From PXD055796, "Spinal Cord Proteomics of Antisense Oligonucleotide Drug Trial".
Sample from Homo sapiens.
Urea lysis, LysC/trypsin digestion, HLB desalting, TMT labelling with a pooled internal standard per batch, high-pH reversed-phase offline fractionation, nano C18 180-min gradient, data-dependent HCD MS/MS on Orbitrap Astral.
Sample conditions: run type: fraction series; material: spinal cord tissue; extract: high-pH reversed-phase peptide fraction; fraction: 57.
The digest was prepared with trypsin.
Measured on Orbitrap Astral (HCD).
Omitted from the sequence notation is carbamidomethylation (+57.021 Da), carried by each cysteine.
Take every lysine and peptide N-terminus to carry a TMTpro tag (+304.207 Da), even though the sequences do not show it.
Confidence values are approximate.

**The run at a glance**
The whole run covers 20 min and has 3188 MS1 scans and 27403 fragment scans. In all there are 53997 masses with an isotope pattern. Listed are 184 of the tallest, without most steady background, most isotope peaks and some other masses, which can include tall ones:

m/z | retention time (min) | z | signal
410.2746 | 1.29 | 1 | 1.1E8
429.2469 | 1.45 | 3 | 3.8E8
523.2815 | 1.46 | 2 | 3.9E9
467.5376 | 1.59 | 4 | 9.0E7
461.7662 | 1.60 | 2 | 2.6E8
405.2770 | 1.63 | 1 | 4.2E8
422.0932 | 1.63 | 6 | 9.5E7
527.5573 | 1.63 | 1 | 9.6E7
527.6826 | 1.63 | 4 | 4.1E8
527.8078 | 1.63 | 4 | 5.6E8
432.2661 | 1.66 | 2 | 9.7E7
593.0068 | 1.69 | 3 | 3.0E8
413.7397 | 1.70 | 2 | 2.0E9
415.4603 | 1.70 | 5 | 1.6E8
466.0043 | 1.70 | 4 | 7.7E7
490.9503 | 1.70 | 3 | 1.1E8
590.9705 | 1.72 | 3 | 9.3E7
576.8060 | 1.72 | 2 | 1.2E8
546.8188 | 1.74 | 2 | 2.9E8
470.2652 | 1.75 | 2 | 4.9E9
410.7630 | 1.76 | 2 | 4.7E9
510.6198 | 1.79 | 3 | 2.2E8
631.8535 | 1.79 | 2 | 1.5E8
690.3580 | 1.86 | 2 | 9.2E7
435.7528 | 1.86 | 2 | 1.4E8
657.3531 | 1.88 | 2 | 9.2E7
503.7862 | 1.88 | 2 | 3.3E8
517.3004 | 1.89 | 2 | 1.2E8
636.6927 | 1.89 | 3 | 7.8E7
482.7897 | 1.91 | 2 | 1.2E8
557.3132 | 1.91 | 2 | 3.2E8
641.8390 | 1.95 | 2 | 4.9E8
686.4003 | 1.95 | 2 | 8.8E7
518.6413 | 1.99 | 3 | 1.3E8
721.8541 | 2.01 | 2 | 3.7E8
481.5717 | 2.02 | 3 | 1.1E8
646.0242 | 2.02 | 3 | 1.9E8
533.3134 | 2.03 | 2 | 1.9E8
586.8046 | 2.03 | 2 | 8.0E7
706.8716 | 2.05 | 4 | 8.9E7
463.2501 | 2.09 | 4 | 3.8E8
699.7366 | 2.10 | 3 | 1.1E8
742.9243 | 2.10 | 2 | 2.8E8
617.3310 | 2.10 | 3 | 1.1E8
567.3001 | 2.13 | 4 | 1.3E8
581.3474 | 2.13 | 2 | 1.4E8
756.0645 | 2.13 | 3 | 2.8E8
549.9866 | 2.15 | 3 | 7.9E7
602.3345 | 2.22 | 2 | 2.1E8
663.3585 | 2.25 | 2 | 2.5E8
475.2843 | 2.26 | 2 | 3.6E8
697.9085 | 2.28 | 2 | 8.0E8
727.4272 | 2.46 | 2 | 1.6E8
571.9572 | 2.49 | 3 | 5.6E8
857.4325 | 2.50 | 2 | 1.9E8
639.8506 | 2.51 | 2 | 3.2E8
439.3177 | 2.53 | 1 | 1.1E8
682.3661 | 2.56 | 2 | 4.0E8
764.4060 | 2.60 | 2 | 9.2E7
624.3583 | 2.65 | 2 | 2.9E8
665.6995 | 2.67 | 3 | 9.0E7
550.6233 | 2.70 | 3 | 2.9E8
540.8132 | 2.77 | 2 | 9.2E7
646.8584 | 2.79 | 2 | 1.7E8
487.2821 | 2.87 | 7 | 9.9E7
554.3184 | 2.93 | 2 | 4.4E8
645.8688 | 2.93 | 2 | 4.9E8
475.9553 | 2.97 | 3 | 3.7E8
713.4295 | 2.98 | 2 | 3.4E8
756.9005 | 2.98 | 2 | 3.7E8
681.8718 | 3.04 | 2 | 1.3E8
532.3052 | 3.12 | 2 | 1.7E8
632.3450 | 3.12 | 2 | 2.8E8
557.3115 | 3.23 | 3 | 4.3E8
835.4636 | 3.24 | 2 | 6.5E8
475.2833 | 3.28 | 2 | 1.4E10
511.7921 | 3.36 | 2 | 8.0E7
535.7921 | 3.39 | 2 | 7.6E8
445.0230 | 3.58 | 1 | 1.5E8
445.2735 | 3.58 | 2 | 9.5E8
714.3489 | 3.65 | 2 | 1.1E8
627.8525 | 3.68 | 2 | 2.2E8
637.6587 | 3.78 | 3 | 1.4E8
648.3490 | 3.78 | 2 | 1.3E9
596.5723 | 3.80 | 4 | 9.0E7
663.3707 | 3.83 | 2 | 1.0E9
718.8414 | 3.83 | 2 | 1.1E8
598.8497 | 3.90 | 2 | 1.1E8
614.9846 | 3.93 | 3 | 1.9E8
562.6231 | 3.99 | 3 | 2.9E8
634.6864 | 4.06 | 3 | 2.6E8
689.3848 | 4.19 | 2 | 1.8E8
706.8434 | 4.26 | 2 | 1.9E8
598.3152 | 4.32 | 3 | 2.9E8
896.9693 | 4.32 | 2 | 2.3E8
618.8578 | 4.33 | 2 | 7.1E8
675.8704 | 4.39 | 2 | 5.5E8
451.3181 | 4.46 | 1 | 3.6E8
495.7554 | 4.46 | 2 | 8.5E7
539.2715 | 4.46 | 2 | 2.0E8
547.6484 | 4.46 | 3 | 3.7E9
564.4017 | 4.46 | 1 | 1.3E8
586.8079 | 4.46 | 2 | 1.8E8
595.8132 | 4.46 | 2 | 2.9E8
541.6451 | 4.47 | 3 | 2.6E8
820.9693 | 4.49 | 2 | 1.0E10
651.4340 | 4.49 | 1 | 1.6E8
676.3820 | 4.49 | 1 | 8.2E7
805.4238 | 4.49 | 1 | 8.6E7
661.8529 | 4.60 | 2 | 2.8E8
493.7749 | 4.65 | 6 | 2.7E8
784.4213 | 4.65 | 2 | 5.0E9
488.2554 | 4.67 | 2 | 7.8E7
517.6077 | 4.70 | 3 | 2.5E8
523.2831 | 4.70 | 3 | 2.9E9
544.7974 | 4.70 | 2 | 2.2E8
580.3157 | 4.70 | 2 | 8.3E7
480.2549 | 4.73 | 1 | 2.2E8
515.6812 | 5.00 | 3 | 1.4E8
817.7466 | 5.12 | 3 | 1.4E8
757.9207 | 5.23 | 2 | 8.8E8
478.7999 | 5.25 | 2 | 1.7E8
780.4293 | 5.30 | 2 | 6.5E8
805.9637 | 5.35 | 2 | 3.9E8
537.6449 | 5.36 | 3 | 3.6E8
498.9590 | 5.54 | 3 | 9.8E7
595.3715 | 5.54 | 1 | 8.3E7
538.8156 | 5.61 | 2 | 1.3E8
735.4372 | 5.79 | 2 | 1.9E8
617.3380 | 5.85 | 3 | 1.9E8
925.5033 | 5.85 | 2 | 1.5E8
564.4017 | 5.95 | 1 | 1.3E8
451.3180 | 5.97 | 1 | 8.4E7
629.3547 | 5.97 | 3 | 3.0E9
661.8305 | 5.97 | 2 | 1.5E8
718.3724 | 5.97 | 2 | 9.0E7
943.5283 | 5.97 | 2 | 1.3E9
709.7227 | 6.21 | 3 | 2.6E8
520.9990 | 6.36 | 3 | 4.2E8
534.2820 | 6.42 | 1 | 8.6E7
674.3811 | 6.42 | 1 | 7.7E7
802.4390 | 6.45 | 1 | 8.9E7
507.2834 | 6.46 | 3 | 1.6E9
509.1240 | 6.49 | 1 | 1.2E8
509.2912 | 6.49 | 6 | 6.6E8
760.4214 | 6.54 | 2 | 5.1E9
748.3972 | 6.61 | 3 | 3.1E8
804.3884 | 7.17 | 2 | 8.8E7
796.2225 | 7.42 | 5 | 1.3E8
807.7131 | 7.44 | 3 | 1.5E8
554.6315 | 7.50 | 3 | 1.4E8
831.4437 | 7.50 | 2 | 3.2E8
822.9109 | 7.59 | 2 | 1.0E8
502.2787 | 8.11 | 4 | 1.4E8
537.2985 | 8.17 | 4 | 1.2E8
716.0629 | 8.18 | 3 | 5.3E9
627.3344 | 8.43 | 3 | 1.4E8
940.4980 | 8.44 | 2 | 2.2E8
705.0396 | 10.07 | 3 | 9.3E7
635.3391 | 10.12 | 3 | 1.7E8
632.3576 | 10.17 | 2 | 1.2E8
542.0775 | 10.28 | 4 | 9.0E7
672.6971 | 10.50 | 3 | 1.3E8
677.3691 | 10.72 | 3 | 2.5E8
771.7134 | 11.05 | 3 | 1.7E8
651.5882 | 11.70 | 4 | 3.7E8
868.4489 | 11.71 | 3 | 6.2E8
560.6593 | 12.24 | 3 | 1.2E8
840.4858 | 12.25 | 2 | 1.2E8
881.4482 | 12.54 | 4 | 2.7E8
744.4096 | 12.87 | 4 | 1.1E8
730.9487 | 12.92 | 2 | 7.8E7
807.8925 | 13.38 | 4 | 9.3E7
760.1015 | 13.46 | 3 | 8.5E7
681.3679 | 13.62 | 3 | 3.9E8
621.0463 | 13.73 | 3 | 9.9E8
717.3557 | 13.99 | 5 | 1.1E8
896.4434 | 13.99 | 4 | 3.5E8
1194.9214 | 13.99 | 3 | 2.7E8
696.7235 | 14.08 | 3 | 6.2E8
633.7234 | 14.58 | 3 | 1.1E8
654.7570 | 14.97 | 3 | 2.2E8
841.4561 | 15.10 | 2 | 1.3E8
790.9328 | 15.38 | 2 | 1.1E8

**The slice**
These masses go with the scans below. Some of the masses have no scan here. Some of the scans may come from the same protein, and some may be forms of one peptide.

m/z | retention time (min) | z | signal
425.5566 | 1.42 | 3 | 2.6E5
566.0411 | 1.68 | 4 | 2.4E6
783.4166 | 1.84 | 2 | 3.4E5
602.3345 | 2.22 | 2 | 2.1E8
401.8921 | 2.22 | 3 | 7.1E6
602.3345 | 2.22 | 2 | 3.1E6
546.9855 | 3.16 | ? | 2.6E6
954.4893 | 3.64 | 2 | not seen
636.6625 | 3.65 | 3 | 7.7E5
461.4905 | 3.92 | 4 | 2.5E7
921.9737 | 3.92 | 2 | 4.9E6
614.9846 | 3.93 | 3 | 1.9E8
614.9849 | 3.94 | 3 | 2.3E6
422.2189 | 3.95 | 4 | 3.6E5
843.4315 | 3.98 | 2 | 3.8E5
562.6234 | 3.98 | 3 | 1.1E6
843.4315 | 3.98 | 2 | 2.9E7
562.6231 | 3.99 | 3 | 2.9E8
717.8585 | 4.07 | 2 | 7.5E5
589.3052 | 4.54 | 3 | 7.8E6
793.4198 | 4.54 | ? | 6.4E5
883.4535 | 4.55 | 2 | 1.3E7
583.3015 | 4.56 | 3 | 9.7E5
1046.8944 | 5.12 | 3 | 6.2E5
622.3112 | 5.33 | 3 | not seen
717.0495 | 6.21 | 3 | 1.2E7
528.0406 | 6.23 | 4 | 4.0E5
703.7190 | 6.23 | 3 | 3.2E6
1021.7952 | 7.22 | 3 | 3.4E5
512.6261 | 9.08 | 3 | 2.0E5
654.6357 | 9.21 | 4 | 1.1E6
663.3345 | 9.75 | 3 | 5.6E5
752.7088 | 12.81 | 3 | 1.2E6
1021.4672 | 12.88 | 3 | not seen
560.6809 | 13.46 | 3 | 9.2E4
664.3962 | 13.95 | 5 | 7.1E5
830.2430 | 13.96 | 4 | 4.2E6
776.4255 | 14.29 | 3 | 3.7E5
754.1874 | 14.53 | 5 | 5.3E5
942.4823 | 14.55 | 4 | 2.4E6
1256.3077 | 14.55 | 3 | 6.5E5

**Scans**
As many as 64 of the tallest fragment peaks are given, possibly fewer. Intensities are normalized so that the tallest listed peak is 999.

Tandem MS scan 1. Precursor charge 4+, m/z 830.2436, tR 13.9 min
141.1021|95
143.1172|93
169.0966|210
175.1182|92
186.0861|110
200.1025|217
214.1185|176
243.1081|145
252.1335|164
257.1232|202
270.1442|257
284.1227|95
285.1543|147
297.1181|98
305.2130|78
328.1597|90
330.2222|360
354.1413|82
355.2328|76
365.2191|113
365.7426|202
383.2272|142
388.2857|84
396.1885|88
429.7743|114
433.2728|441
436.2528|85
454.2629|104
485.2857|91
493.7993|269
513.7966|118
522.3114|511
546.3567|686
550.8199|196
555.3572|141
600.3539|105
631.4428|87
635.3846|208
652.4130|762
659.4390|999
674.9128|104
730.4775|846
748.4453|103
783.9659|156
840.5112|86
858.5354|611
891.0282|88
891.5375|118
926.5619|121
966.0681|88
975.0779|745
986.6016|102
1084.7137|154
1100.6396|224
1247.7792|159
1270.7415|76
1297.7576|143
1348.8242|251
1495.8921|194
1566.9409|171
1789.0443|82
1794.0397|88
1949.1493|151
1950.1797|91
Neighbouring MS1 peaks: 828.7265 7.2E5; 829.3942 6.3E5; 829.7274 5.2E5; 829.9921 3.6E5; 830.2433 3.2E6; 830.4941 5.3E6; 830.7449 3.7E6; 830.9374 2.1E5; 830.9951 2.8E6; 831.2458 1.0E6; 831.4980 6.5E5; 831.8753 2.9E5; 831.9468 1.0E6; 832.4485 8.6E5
Sequence: QLLAQQGGVAVPATLAFTYKPPGLLR (99%)
Matched peaks:
internal PA-CO 141.1021
internal PA 169.0966
y1 175.1182
internal QG 186.0861
internal AQ 200.1025
internal GGV 214.1185
internal QGG 243.1081
internal PPG 252.1335
internal QQ 257.1232
internal PAT 270.1442
internal GGVA 285.1543
whole tag 305.2130
internal AQQ 328.1597
internal PPGL 365.2191
internal PATL 383.2272
b1 433.2728
internal PATLA 454.2629
b2 546.3567
y5 555.3572
a3 631.4428
y6-NH3 635.3846
y6 652.4130
b3 659.4390
y9++ 674.9128
b4 730.4775
y10++ 748.4453
y11++ 783.9659
y12++ 840.5112
b5 858.5354
y13++ 891.0282
y13++ M+1 891.5375
y14++ 926.5619
y15-H2O++ 966.0681
y15++ 975.0779
b6 986.6016
y7 1084.7137
b8 1100.6396
y8 1247.7792
b10 1270.7415
y9 1348.8242
y10 1495.8921
y11 1566.9409
y15 1949.1493

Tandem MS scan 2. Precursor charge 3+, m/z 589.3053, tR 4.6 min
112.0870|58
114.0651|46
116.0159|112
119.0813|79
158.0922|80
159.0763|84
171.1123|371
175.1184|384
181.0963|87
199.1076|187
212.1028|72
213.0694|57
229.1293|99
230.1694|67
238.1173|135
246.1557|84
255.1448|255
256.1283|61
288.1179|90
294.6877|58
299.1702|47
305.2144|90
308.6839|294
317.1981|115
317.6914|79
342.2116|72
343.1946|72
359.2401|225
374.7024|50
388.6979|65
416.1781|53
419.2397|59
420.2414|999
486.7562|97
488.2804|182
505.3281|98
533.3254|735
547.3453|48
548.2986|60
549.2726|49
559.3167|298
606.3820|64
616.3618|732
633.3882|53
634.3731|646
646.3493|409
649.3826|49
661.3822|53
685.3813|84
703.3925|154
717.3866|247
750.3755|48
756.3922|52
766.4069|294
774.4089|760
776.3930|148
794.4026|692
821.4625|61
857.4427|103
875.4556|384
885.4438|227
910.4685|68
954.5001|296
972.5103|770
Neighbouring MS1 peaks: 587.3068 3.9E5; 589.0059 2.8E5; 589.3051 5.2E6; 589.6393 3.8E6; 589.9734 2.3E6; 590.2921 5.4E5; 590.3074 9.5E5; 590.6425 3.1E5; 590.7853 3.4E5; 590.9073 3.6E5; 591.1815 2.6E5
Sequence: DLTCPTGASAELAR (99%)
Matched peaks:
immonium R-NH3 112.0870
y1-NH3 158.0922
internal TG 159.0763
internal PT-CO 171.1123
y1 175.1184
internal PT-H2O 181.0963
internal PT 199.1076
y2-NH3 229.1293
internal PTG-H2O 238.1173
y2 246.1557
internal PTG 256.1283
internal SAE 288.1179
whole tag 305.2144
y3-NH3 342.2116
y3 359.2401
b1 420.2414
y10++ 486.7562
y4 488.2804
a2 505.3281
b2 533.3254
y5 559.3167
a3 606.3820
b3-H2O 616.3618
b3 634.3731
y6 646.3493
y7 717.3866
y8-H2O 756.3922
a4 766.4069
y8 774.4089
b4-H2O 776.3930
b4 794.4026
y9-H2O 857.4427
y9 875.4556
y10-H2O 954.5001
y10 972.5103

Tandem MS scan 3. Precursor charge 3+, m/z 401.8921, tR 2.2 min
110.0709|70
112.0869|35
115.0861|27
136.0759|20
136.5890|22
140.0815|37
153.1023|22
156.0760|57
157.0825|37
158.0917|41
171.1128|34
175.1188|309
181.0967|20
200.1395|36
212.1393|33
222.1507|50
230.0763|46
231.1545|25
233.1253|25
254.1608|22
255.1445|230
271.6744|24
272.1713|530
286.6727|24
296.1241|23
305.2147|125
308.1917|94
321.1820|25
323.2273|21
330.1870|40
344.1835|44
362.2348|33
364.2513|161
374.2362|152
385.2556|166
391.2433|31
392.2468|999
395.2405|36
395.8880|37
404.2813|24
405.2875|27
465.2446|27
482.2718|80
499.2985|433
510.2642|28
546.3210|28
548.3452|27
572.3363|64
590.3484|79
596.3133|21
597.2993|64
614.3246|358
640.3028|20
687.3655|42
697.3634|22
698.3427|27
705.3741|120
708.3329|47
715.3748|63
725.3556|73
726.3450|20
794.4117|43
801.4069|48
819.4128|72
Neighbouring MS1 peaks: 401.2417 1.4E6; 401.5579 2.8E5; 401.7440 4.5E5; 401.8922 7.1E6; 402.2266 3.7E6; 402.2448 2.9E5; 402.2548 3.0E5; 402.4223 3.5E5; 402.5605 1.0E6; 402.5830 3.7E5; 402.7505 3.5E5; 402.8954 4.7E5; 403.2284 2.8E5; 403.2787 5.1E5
Sequence: SPTDNLPR (99%)
Matched peaks:
immonium R-NH3 112.0869
y2++ 136.5890
y1-NH3 158.0917
y1 175.1188
internal DN 230.0763
y2-H2O 254.1608
y2-NH3 255.1445
y2 272.1713
whole tag 305.2147
a1 364.2513
y3 385.2556
b1 392.2468
p-H2O+++ 395.8880
y4-NH3 482.2718
y4 499.2985
b3-H2O 572.3363
b3 590.3484
y5-H2O 596.3133
y5-NH3 597.2993
y5 614.3246
b4-H2O 687.3655
y6-H2O 697.3634
y6-NH3 698.3427
b4 705.3741
y6 715.3748
y7-H2O 794.4117
b5-H2O 801.4069
b5 819.4128

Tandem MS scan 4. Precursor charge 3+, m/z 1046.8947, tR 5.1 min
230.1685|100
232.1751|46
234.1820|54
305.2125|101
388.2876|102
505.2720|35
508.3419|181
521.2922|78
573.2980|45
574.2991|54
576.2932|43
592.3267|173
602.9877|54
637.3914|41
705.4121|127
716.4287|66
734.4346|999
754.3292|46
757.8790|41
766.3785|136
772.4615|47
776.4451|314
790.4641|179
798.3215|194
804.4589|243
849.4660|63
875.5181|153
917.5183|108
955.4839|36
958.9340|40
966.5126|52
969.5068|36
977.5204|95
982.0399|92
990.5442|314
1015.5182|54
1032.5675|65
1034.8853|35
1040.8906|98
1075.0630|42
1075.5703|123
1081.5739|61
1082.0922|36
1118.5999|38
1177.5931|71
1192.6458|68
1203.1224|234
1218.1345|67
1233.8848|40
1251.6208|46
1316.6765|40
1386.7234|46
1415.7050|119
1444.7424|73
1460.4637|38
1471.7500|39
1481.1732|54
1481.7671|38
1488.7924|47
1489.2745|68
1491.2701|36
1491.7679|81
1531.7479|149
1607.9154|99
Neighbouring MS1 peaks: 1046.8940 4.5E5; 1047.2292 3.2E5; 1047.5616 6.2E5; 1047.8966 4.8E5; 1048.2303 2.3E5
Sequence: SEALAVDGAGKPGAEEAQDPEGK (99%)
Matched peaks:
whole tag 305.2125
y2 508.3419
b2 521.2922
b3 592.3267
y3 637.3914
b4 705.4121
y4-H2O 716.4287
y4 734.4346
y12-NH3++ 757.8790
y12++ 766.3785
b5 776.4451
b11++ 804.4589
y5 849.4660
b6 875.5181
y6 977.5204
b7 990.5442
p-H2O+++ 1040.8906
y16++ 1075.0630
b17++ 1081.5739
b9 1118.5999
y8 1177.5931
b19++ 1203.1224
y12 1531.7479
b11 1607.9154

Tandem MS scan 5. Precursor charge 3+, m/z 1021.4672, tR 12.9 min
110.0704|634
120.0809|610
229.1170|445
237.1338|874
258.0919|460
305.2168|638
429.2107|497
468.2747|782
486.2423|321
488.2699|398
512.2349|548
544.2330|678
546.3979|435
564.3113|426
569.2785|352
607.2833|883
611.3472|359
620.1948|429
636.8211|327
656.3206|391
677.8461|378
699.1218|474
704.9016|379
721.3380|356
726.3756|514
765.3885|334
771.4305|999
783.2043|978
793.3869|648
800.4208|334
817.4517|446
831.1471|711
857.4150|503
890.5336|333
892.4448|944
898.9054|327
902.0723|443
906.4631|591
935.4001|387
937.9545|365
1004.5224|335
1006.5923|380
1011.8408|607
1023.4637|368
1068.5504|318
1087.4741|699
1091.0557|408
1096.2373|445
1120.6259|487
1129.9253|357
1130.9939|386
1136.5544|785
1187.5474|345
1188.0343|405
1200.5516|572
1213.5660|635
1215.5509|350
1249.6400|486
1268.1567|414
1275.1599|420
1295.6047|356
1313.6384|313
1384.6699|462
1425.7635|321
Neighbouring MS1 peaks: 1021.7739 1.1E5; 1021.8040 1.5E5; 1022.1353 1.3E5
Sequence: YNQM(+15.99)DDLLADFDSPCVMDCK isolated at M+1 (99%)
Matched peaks:
immonium F 120.0809
y4++ 429.2107
b1 468.2747
b2-H2O 564.3113
y7++ 607.2833
y2 611.3472
y3 726.3756
b4 857.4150
b6-CH4SO 1023.4637
b6 1087.4741
b7-CH4SO 1136.5544
b7 1200.5516
y7 1213.5660
b8-CH4SO 1249.6400
b8-H2O 1295.6047
b8 1313.6384
b9 1384.6699

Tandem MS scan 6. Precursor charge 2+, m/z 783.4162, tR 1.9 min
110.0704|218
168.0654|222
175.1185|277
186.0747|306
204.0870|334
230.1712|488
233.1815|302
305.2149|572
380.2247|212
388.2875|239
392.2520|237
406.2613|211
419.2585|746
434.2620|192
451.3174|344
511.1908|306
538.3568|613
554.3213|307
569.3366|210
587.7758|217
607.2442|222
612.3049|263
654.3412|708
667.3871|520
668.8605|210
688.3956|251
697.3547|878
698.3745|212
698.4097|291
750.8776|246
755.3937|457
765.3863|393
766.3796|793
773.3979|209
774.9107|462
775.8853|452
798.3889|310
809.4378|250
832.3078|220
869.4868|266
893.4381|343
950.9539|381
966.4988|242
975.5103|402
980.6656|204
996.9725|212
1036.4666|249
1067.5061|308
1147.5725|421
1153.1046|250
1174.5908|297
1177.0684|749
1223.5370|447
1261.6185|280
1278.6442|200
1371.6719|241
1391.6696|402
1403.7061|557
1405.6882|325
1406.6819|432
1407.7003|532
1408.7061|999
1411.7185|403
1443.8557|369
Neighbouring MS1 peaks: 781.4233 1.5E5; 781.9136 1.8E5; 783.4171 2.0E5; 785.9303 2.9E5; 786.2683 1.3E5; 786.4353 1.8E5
Sequence: NYDTTESK (99%)
Matched peaks:
whole tag 305.2149
b1 419.2585
y1 451.3174
y2 538.3568
a2 554.3213
y3 667.3871
b3 697.3547
p-NH3++ 774.9107
b4 798.3889
y5 869.4868
y6-H2O 966.4988
y7 1147.5725

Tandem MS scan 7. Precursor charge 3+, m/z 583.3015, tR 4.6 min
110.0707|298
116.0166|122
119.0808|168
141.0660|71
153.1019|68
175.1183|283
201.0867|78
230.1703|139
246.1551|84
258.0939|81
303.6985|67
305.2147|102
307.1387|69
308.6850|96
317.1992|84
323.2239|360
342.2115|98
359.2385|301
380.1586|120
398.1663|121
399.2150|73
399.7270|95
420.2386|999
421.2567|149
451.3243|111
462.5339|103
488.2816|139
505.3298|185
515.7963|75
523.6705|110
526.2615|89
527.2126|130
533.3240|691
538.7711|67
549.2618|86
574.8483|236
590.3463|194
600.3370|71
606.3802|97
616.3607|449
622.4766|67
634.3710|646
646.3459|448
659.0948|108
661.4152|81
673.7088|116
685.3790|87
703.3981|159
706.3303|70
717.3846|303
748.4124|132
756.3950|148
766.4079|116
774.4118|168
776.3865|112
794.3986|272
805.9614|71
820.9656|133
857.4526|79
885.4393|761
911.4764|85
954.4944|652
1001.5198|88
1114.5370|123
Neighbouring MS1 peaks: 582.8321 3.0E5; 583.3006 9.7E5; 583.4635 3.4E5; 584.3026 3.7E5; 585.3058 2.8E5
Relative to scan 2, this peptide measures about 18.01 Da lighter. Recurring here: that scan's b4, y1, y2, y3, y4, y6, y7 and y8. Shifted by that mass: scan 2's y9 to 857.4526, y10 to 954.4944.
Sequence: DLTCPT(-18.01)GASAELAR (85%)
Matched peaks:
internal T(-18.01)G 141.0660
y1 175.1183
internal AE 201.0867
y2 246.1551
whole tag 305.2147
y3-NH3 342.2115
y3 359.2385
b1 420.2386
y4 488.2816
a2 505.3298
b2 533.3240
y11-NH3++ 549.2618
a3 606.3802
b3-H2O 616.3607
b3 634.3710
y6 646.3459
y7 717.3846
y8-H2O 756.3950
a4 766.4079
y8 774.4118
b4-H2O 776.3865
b4 794.3986
y9 857.4526
y10 954.4944
y11 1114.5370

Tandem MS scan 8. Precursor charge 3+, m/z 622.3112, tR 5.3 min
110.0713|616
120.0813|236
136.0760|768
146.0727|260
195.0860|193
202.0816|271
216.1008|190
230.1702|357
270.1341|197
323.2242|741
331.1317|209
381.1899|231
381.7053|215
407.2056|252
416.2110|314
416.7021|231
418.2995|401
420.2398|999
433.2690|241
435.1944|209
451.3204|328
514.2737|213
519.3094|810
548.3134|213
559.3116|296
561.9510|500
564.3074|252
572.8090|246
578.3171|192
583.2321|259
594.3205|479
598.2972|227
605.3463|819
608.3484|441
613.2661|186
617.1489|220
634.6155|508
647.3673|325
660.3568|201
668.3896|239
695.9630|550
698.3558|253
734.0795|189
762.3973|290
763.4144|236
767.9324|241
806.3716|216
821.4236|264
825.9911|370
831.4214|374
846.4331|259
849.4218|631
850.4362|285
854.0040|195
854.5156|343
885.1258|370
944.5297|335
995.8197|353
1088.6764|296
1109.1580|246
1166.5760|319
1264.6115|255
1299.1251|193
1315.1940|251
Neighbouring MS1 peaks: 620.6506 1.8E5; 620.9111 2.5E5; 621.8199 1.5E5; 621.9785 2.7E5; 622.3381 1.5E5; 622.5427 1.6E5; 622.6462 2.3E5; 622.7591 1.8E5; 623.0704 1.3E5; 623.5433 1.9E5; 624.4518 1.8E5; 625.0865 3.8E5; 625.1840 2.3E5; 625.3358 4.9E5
Sequence: not identified

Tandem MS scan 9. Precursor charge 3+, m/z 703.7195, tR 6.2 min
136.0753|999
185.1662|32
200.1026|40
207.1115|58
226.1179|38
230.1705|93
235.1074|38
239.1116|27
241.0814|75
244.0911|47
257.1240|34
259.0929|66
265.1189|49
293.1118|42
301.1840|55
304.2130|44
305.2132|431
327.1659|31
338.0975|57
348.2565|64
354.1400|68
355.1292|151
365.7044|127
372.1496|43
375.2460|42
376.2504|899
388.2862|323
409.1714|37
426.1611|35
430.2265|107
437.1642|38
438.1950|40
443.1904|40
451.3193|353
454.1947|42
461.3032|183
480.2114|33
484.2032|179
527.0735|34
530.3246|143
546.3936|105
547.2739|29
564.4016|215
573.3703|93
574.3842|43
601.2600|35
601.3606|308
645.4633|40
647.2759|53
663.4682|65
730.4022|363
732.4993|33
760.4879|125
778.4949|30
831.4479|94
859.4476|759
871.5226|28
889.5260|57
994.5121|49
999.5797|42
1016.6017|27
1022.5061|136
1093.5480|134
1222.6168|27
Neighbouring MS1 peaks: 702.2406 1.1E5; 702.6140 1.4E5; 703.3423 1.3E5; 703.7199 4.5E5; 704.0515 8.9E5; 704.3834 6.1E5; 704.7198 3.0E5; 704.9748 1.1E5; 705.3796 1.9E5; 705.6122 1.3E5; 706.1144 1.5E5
Sequence: APGAEEYAQQD(-18.01)VLK (85%)
Matched peaks:
immonium Y 136.0753
internal AQ 200.1026
internal YA-CO 207.1115
internal PGA 226.1179
internal YA 235.1074
internal EE-H2O 241.0814
internal QQ 257.1240
internal EE 259.0929
internal EY-CO 265.1189
internal EY 293.1118
whole tag 305.2132
a1 348.2565
internal QQD(-18.01) 354.1400
b1 376.2504
y1 451.3193
internal PGAEE 484.2032
b3 530.3246
y2-H2O 546.3936
y2 564.4016
a4 573.3703
b4 601.3606
y3-H2O 645.4633
y3 663.4682
b5 730.4022
y4 760.4879
a6 831.4479
b6 859.4476
y5-NH3 871.5226
a7 994.5121
y6-NH3 999.5797
y6 1016.6017
b7 1022.5061
b8 1093.5480

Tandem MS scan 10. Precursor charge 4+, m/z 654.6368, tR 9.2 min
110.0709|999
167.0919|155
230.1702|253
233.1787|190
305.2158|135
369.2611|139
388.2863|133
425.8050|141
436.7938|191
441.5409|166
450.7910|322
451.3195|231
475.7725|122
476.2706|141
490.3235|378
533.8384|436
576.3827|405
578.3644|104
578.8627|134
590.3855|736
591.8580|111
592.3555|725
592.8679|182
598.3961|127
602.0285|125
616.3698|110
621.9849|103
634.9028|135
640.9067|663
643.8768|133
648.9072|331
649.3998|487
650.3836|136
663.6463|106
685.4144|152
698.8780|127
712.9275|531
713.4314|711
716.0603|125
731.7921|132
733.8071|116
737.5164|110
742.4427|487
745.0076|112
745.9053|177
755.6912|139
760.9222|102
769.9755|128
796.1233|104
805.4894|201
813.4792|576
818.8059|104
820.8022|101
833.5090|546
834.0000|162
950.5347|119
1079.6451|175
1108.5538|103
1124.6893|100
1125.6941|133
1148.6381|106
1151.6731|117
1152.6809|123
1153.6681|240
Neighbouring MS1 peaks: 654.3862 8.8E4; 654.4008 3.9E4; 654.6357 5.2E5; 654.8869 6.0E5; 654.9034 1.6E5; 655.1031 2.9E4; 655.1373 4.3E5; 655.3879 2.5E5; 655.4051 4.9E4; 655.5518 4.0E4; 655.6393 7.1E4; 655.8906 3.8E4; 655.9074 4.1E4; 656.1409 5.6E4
Sequence: KYPWIQLAGHAGSFK (99%)
Matched peaks:
immonium H 110.0709
whole tag 305.2158
b1++ 369.2611
b2++ 450.7910
y1 451.3195
y6++ 475.7725
y6++ M+1 476.2706
b3-H2O++ 490.3235
b4++ 592.3555
y2 598.3961
b5++ 648.9072
p-NH3++++ 650.3836
y3 685.4144
b6++ 712.9275
b6++ M+1 713.4314
b1 737.5164
y4 742.4427
y5 813.4792
b9++ 833.5090
y6 950.5347

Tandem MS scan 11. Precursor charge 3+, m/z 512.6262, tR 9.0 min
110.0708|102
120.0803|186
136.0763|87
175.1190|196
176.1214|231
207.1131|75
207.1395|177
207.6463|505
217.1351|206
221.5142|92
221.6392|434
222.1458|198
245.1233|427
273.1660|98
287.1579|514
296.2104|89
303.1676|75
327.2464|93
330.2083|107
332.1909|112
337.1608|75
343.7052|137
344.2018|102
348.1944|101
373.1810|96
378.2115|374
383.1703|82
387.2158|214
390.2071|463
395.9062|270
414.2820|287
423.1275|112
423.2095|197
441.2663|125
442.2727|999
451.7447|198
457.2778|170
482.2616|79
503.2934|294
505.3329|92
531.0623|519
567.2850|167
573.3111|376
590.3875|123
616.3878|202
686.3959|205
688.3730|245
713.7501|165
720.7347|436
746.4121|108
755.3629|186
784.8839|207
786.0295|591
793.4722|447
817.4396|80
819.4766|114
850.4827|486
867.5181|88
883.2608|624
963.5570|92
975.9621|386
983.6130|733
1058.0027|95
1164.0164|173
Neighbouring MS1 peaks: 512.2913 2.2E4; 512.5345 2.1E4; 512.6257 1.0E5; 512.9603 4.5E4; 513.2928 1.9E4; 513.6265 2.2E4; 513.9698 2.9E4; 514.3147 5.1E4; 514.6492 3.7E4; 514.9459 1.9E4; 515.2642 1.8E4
Sequence: HMISFLLGASR (99%)
Matched peaks:
immonium H 110.0708
immonium F 120.0803
y1 175.1190
b1++ 221.6392
y2-NH3 245.1233
b2++ 287.1579
b3++ 343.7052
y4-NH3 373.1810
b4-H2O++ 378.2115
b4++ 387.2158
y4 390.2071
a1 414.2820
b1 442.2727
b5-H2O++ 451.7447
y5 503.2934
b2 573.3111
y6 616.3878
b3 686.3959
y7-NH3 746.4121
y8 850.4827
y9 963.5570

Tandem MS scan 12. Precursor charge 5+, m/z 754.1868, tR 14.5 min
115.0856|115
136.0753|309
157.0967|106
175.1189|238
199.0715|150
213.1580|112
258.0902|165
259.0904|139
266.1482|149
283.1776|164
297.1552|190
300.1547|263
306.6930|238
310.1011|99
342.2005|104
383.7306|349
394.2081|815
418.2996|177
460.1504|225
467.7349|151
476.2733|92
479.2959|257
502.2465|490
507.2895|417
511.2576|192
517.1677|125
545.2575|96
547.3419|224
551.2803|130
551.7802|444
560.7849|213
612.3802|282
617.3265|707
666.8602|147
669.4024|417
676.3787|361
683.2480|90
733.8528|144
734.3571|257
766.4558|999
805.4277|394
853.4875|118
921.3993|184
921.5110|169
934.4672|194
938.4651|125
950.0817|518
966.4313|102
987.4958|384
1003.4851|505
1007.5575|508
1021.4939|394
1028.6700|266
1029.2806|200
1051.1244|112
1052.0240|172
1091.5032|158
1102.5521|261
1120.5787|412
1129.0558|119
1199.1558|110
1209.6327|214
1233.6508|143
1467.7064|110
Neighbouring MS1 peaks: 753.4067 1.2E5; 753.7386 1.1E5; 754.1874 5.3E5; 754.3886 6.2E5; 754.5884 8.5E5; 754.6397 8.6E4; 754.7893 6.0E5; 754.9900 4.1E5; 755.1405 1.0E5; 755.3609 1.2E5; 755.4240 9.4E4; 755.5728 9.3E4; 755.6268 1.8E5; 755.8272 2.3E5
Sequence: LEEEESVLVEAVYPPAQLPCSDGPSPGPGLAVR (99%)
Matched peaks:
immonium Y 136.0753
y1 175.1189
internal VL 213.1580
internal PC 258.0902
internal EE 259.0904
internal PPA 266.1482
internal PAQ 297.1552
internal VEA 300.1547
y6++ 306.6930
internal LVE 342.2005
y8++ 383.7306
internal PPAQ 394.2081
b1 418.2996
internal PCSD 460.1504
internal PPAQL 507.2895
internal PCSDG 517.1677
b2 547.3419
y6 612.3802
y7 669.4024
b3 676.3787
y15++ 733.8528
y8 766.4558
b4 805.4277
y9 853.4875
b5 934.4672
y19++ 938.4651
b6-H2O 1003.4851
y11 1007.5575
b6 1021.4939
b7-H2O 1102.5521
b7 1120.5787
y13 1209.6327
b8 1233.6508

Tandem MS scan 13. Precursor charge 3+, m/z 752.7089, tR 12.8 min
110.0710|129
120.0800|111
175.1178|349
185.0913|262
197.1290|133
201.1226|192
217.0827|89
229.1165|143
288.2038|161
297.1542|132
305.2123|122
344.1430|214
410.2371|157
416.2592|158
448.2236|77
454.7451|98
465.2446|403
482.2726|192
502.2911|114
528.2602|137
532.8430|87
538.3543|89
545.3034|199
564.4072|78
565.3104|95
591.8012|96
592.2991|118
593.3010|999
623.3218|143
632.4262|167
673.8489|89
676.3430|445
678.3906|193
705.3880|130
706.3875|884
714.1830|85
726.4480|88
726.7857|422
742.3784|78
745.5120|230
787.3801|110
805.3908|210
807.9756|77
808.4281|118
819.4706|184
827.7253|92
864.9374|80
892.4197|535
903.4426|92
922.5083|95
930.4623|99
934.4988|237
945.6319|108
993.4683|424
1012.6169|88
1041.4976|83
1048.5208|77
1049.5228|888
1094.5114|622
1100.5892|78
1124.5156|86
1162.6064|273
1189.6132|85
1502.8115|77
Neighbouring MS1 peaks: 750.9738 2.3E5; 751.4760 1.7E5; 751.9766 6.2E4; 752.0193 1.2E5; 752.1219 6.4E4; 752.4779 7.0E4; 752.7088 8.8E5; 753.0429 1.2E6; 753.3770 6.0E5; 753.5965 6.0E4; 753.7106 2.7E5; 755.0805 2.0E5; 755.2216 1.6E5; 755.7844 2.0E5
Sequence: CQLLDDLTTSEMEQLR (99%)
Matched peaks:
y1 175.1178
internal LD-CO 201.1226
internal SE 217.0827
internal LD 229.1165
y2 288.2038
whole tag 305.2123
internal LDD 344.1430
y3 416.2592
b1 465.2446
y4 545.3034
a2 565.3104
b2 593.3010
y5 676.3430
a3 678.3906
b3 706.3875
y6-H2O 787.3801
y6 805.3908
b4 819.4706
y7 892.4197
b5 934.4988
y8 993.4683
b6 1049.5228
y9 1094.5114
b7 1162.6064

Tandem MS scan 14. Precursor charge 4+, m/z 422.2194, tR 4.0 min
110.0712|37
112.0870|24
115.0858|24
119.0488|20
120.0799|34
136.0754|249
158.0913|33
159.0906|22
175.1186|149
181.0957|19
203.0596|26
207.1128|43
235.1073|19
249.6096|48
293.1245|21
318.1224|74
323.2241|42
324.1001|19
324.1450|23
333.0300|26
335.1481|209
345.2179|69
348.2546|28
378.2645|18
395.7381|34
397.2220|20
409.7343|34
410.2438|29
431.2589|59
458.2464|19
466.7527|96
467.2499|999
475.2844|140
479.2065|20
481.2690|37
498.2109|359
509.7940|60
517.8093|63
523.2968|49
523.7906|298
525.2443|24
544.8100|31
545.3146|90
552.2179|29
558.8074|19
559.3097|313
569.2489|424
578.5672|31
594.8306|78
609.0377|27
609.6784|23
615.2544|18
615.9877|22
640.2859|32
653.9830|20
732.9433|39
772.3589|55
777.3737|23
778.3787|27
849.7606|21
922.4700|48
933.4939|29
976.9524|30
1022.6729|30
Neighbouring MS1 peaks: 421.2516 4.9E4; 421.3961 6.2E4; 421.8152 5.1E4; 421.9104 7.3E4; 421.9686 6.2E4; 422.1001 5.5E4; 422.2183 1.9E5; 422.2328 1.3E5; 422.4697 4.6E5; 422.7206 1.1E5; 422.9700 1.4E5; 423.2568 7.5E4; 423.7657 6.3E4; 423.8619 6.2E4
Sequence: RLDEDLAAYCR (99%)
Matched peaks:
immonium R-NH3 112.0870
immonium Y 136.0754
y1-NH3 158.0913
y1 175.1186
internal AY-CO 207.1128
internal AY 235.1073
y3++ 249.6096
y2-NH3 318.1224
internal YC 324.1001
y2 335.1481
b3++ 345.2179
b4++ 409.7343
b5-H2O++ 458.2464
b5++ 467.2499
y3 498.2109
b6++ 523.7906
y4-NH3 552.2179
b7++ 559.3097
y4 569.2489
b8++ 594.8306
y5 640.2859
b5 933.4939

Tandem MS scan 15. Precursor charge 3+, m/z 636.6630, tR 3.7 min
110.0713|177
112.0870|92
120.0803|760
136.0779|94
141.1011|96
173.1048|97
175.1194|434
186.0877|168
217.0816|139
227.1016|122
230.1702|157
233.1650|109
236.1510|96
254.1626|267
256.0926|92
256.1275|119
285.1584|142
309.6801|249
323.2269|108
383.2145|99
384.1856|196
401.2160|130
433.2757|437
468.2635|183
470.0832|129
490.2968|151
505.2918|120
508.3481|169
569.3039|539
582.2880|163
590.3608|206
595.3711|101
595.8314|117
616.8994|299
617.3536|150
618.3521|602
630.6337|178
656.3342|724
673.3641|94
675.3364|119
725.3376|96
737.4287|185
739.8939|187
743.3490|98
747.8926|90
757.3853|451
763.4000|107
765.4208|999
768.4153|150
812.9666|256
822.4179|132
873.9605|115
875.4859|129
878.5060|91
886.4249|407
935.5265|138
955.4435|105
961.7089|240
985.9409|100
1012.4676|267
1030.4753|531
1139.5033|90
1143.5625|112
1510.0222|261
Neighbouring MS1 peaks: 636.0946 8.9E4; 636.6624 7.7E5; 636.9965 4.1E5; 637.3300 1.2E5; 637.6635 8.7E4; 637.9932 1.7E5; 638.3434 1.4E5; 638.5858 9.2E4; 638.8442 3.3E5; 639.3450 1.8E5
Sequence: QGQFLGSETSPAPER (99%)
Matched peaks:
immonium R-NH3 112.0870
immonium F 120.0803
y1 175.1194
internal GQ 186.0877
internal SE 217.0816
internal PE 227.1016
internal SPA 256.1275
y5++ 285.1584
y3-NH3 384.1856
y3 401.2160
b1 433.2757
b2 490.2968
y5 569.3039
a3 590.3608
b3 618.3521
y6 656.3342
a4 737.4287
y7 757.3853
b4 765.4208
b5 878.5060
y8 886.4249
b6 935.5265
y9-H2O 955.4435
y10-H2O 1012.4676
y10 1030.4753
y11 1143.5625

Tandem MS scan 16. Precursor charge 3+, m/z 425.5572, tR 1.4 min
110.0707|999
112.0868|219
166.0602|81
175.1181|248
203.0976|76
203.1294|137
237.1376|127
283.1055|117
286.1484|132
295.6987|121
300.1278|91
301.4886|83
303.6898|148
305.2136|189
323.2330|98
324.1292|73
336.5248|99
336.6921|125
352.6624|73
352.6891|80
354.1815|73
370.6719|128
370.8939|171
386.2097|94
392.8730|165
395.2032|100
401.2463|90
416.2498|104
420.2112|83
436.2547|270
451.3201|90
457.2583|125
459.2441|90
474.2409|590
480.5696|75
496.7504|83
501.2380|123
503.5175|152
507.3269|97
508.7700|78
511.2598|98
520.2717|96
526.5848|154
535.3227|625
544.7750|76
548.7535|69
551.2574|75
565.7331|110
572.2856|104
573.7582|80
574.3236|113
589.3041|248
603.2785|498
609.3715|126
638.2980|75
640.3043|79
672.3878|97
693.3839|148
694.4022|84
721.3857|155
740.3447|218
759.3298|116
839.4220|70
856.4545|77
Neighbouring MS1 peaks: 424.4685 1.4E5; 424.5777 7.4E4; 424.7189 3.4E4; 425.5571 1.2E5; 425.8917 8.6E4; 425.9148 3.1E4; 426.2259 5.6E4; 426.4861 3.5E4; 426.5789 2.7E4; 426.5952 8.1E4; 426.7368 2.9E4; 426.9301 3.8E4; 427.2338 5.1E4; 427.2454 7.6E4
Sequence: MVHEGNQR (98%)
Matched peaks:
immonium H 110.0707
immonium R-NH3 112.0868
y1 175.1181
y2-NH3 286.1484
internal GNQ 300.1278
whole tag 305.2136
internal HEG 324.1292
b3++ 336.6921
y6++ 370.6719
y7++ 420.2112
b1 436.2547
y4 474.2409
a2 507.3269
b2 535.3227
y5 603.2785
b3 672.3878
y6 740.3447
y7 839.4220

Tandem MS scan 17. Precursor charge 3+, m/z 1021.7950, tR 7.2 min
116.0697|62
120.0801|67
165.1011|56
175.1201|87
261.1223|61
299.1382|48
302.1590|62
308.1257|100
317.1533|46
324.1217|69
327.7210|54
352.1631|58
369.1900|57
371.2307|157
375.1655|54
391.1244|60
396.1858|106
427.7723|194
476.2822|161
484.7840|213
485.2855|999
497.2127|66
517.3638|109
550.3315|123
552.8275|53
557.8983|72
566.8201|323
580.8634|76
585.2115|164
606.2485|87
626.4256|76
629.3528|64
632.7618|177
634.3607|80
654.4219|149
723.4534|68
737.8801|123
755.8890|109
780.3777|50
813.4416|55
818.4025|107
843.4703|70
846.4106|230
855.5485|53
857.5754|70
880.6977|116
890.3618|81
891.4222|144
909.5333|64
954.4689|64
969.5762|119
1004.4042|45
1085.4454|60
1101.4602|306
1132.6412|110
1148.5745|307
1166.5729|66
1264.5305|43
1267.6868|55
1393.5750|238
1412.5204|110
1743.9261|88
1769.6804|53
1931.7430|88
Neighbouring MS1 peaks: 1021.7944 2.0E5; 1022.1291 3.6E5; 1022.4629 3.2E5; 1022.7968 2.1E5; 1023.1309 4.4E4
Sequence: IVHSLDYYNTCEYPNEDEMPNR (99%)
Matched peaks:
y1 175.1201
internal YP 261.1223
b3++ 327.7210
y3-NH3 369.1900
b4++ 371.2307
internal YPN 375.1655
internal TCE 391.1244
b5++ 427.7723
b6-H2O++ 476.2822
b6++ 485.2855
b2 517.3638
b7++ 566.8201
internal PNEDE 585.2115
a3 626.4256
y10++ 632.7618
b3 654.4219
b4-H2O 723.4534
b10++ 755.8890
y7 890.3618
b12-H2O++ 891.4222
b6 969.5762
y8 1004.4042
y9 1101.4602
b7 1132.6412
y10 1264.5305
y11 1393.5750
y15 1931.7430

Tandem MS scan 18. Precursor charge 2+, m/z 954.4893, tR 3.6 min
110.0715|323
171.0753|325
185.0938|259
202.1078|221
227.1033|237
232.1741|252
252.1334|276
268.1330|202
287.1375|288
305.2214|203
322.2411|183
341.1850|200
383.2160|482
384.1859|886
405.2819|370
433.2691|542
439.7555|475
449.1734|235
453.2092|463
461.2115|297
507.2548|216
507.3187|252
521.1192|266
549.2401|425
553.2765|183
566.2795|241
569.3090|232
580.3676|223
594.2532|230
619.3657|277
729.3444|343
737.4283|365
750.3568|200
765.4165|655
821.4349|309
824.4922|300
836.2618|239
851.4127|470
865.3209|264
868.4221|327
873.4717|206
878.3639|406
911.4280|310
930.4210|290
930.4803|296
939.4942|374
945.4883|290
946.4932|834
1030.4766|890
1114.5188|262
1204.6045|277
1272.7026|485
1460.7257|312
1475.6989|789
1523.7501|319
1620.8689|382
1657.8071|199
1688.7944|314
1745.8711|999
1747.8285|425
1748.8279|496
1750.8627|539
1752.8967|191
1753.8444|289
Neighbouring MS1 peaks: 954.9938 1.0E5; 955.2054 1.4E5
The same neutral mass as scan 15, in a different charge state and at about the same time. Shared peaks include that scan's b1, b4, y5 and y10.
Sequence: QGQFLGSETSPAPER (90%)
Matched peaks:
y2-NH3 287.1375
y3-NH3 384.1859
a1 405.2819
b1 433.2691
y5 569.3090
y14-H2O++ 729.3444
b4 765.4165
y8-H2O 868.4221
p-H2O++ 945.4883
y10 1030.4766
y14 1475.6989

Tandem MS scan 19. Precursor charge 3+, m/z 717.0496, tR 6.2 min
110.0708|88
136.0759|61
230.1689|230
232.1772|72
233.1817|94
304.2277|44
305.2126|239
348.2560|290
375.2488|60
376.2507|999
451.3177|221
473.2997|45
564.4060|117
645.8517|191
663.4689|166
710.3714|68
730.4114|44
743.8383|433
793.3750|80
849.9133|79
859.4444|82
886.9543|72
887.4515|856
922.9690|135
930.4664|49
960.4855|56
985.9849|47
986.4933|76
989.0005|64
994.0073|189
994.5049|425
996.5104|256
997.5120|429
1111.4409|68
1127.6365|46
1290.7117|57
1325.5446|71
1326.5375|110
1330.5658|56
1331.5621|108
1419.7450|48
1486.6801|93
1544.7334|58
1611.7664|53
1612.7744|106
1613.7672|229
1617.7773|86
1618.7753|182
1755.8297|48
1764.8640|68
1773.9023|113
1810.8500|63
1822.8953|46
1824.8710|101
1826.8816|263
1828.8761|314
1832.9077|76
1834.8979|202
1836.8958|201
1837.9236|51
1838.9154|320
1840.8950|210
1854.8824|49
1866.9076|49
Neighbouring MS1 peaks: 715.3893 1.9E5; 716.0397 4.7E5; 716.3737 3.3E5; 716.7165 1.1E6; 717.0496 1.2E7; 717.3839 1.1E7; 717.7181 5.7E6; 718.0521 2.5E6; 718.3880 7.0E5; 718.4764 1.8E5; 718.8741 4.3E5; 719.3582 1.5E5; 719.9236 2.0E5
Compared with scan 9, this peptide measures about 39.99 Da heavier. Shared peaks include scan 9's b1, b5, b6, y1, y2 and y3.
Sequence: APGAEEYAQQDVLK plus a sodium ion in place of a proton (+21.982 Da), site not determined (90%)
Matched peaks:
immonium Y 136.0759
whole tag 305.2126
a1 348.2560
b1 376.2507
y1 451.3177
b2 473.2997
y2 564.4060
y8++ 645.8517
y3 663.4689
y9++ 710.3714
b5 730.4114
b6 859.4444
y13++ 887.4515
y7 1127.6365
y8 1290.7117
y9 1419.7450
b11 1486.6801
y13 1773.9023

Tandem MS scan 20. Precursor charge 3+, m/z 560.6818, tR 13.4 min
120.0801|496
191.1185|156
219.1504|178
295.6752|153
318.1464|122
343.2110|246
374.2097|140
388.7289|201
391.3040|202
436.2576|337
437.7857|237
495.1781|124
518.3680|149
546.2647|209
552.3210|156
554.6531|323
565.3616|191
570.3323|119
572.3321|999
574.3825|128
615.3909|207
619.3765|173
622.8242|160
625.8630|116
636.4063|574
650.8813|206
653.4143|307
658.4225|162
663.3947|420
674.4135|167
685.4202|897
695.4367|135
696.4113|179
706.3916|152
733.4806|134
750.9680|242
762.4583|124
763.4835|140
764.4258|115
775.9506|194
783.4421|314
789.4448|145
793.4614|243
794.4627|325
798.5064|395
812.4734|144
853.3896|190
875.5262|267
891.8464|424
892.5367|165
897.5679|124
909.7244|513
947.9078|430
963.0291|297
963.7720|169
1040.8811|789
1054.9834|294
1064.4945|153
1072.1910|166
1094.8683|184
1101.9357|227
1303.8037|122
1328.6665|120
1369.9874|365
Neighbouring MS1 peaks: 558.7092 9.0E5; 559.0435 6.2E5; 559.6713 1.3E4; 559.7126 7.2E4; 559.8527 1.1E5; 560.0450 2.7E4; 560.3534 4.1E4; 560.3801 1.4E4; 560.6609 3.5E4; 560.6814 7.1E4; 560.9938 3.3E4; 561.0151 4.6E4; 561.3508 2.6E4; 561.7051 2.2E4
Sequence: D(-18.01)AVLLVFANK (85%)
Matched peaks:
immonium F 120.0801
y2 565.3616
b3 572.3321
y3-NH3 619.3765
y3 636.4063
b4 685.4202
b5 798.5064
b6 897.5679

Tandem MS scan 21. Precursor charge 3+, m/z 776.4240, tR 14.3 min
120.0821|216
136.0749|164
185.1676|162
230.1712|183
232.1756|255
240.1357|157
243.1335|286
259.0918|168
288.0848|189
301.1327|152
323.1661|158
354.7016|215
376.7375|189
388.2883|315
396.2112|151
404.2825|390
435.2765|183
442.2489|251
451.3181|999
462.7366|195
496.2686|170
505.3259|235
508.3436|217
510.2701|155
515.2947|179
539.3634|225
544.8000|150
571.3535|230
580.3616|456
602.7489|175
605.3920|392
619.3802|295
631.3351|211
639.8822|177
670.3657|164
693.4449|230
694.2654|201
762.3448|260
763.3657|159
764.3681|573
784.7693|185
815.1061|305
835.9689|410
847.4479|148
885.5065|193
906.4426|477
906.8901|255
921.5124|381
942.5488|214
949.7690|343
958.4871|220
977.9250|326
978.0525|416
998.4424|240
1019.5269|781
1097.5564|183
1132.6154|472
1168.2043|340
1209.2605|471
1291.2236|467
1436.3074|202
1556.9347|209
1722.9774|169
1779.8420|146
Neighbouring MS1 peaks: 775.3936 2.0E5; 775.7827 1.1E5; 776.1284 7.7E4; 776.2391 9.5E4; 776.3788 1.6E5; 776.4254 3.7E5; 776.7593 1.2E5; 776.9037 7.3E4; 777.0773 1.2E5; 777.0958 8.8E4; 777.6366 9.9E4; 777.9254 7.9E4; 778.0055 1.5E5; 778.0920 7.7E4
Sequence: VSQN(+0.98)GDILIEEMIEK (95%)
Matched peaks:
b1 404.2825
y1 451.3181
y2 580.3616
y3 693.4449
b6 906.4426
b7 1019.5269
b8 1132.6154

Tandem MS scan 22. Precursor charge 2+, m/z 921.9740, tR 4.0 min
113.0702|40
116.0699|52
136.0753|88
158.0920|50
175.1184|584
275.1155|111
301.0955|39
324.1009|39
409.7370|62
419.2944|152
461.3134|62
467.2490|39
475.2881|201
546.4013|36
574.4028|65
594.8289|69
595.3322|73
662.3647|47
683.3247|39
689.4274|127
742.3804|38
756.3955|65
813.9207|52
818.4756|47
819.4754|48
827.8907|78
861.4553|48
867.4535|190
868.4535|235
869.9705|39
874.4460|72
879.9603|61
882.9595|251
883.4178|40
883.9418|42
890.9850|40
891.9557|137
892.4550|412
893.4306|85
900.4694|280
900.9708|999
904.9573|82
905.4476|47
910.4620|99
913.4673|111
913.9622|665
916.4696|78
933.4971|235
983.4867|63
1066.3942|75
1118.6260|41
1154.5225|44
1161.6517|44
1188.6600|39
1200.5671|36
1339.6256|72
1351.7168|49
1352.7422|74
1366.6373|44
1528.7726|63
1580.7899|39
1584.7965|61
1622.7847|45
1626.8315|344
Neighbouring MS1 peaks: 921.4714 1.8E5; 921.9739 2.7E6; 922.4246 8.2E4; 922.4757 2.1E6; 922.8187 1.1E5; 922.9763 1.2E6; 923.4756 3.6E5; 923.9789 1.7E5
Sequence: RLDEDLAAYCRR isolated at M+1 (90%)
Matched peaks:
immonium Y 136.0753
y1-NH3 158.0920
y1 175.1184
b1 461.3134
a2 546.4013
b2 574.4028
b8++ 594.8289
b8++ M+1 595.3322
b3 689.4274
b4 818.4756
b4 M+1 819.4754
y7-NH3 892.4550
b5-NH3 916.4696
b5 933.4971
b8 1188.6600
b9 1351.7168

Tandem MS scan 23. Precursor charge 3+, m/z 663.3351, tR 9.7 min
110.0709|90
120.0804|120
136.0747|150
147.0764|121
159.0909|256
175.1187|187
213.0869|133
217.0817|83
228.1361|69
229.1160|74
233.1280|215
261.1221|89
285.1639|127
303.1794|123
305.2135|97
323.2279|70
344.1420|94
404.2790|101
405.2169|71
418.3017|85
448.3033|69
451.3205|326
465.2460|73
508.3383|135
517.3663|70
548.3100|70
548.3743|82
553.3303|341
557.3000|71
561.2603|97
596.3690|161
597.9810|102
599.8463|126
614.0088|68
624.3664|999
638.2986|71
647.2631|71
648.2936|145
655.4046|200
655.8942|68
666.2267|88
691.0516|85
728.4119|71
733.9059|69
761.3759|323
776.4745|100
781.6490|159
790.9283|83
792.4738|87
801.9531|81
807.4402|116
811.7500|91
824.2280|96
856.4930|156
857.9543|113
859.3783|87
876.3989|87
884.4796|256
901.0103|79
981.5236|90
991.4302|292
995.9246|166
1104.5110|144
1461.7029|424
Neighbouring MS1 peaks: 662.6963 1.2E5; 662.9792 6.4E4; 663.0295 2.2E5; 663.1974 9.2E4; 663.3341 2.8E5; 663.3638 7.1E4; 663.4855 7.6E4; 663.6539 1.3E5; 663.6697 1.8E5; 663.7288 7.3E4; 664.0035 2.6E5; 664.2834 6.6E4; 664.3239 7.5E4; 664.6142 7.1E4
Sequence: TFAPYIDDLSEEQR (99%)
Matched peaks:
immonium F 120.0804
immonium Y 136.0747
y1 175.1187
y2-H2O 285.1639
y2 303.1794
whole tag 305.2135
internal IDD 344.1420
b2 553.3303
y4 561.2603
a3 596.3690
b3 624.3664
y5 648.2936
y6 761.3759
y7-NH3 859.3783
y7 876.3989
b5 884.4796
y8 991.4302
y9 1104.5110

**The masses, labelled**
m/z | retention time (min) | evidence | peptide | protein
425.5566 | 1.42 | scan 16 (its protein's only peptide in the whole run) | MVHEGNQR | SYNE1 (or a close relative) (rests on one peptide)
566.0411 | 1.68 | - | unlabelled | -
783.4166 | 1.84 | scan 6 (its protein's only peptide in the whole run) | NYDTTESK | SNRNP70 (rests on one peptide)
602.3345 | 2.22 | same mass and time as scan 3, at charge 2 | SPTDNLPR | CNP
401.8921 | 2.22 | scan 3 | SPTDNLPR | CNP
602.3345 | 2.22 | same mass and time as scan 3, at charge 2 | SPTDNLPR | CNP
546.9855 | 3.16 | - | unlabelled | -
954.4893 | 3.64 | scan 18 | QGQFLGSETSPAPER | ITPKB
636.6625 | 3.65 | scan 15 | QGQFLGSETSPAPER | ITPKB
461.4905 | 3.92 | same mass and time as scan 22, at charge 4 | RLDEDLAAYCRR isolated at M+1 | CNP
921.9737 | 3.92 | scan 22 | RLDEDLAAYCRR isolated at M+1 | CNP
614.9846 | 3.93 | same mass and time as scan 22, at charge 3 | RLDEDLAAYCRR isolated at M+1 | CNP
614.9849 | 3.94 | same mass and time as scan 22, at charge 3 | RLDEDLAAYCRR isolated at M+1 | CNP
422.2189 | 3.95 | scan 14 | RLDEDLAAYCR | CNP
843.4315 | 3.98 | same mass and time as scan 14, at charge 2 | RLDEDLAAYCR | CNP
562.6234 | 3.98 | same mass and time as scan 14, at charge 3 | RLDEDLAAYCR | CNP
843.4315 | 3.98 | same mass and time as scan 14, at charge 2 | RLDEDLAAYCR | CNP
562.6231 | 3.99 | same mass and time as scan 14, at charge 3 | RLDEDLAAYCR | CNP
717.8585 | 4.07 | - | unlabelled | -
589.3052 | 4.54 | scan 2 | DLTCPTGASAELAR | CARNS1
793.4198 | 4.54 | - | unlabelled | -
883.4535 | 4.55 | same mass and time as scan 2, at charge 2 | DLTCPTGASAELAR | CARNS1
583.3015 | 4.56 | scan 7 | DLTCPT(-18.01)GASAELAR | CARNS1
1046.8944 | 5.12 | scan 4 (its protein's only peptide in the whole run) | SEALAVDGAGKPGAEEAQDPEGK | CHGA (rests on one peptide)
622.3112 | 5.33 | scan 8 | unlabelled | -
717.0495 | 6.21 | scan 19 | APGAEEYAQQDVLK and a sodium ion in place of a proton (+21.982 Da), position not fixed by the fragments | CNP
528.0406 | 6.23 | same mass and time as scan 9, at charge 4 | APGAEEYAQQD(-18.01)VLK | CNP
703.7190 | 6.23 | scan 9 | APGAEEYAQQD(-18.01)VLK | CNP
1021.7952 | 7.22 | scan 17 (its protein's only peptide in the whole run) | IVHSLDYYNTCEYPNEDEMPNR | SRRT (rests on one peptide)
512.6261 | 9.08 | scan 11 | HMISFLLGASR | USP24
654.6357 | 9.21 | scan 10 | KYPWIQLAGHAGSFK | ITPKB
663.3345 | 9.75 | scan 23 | TFAPYIDDLSEEQR | RTN1
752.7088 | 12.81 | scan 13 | CQLLDDLTTSEMEQLR | USP24
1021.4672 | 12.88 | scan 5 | YNQM(+15.99)DDLLADFDSPCVMDCK isolated at M+1 | ITPKB
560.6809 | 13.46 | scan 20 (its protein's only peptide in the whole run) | D(-18.01)AVLLVFANK | ARF1 (or a close relative) (rests on one peptide)
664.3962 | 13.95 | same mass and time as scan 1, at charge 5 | QLLAQQGGVAVPATLAFTYKPPGLLR | CARNS1
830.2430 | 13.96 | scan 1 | QLLAQQGGVAVPATLAFTYKPPGLLR | CARNS1
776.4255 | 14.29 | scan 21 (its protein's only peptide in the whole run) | VSQN(+0.98)GDILIEEMIEK | SYNE1 (rests on one peptide)
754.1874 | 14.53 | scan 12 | LEEEESVLVEAVYPPAQLPCSDGPSPGPGLAVR | CARNS1
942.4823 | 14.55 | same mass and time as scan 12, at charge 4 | LEEEESVLVEAVYPPAQLPCSDGPSPGPGLAVR | CARNS1
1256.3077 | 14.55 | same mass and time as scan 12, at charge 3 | LEEEESVLVEAVYPPAQLPCSDGPSPGPGLAVR | CARNS1

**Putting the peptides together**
- Scans 1, 2, 7 and 12: 3 peptides of Carnosine synthase 1 (CARNS1, A5YM72). These scans cover residues 72-85, 95-120 and 199-231 of its 827 residues.
- Scans 3, 9, 14, 19 and 22: 4 peptides of 2',3'-cyclic-nucleotide 3'-phosphodiesterase (CNP, P09543). These scans cover residues 102-113, 262-275 and 318-325 of its 421 residues.
- Scans 5, 10, 15 and 18: 3 peptides of Inositol-trisphosphate 3-kinase B (ITPKB, P27987). These scans cover residues 346-360, 667-681 and 726-745 of its 946 residues.
- Scans 11 and 13: 2 peptides of Ubiquitin carboxyl-terminal hydrolase 24 (USP24, Q9UPU5). These scans cover residues 1516-1531 and 2311-2321 of its 2620 residues.
- Scans 16 and 21: 2 peptides of Nesprin-1 (SYNE1, Q8NF91). These scans cover residues 7803-7817 and 8081-8088 of its 8797 residues. 1 of the peptides could also come from a close relative.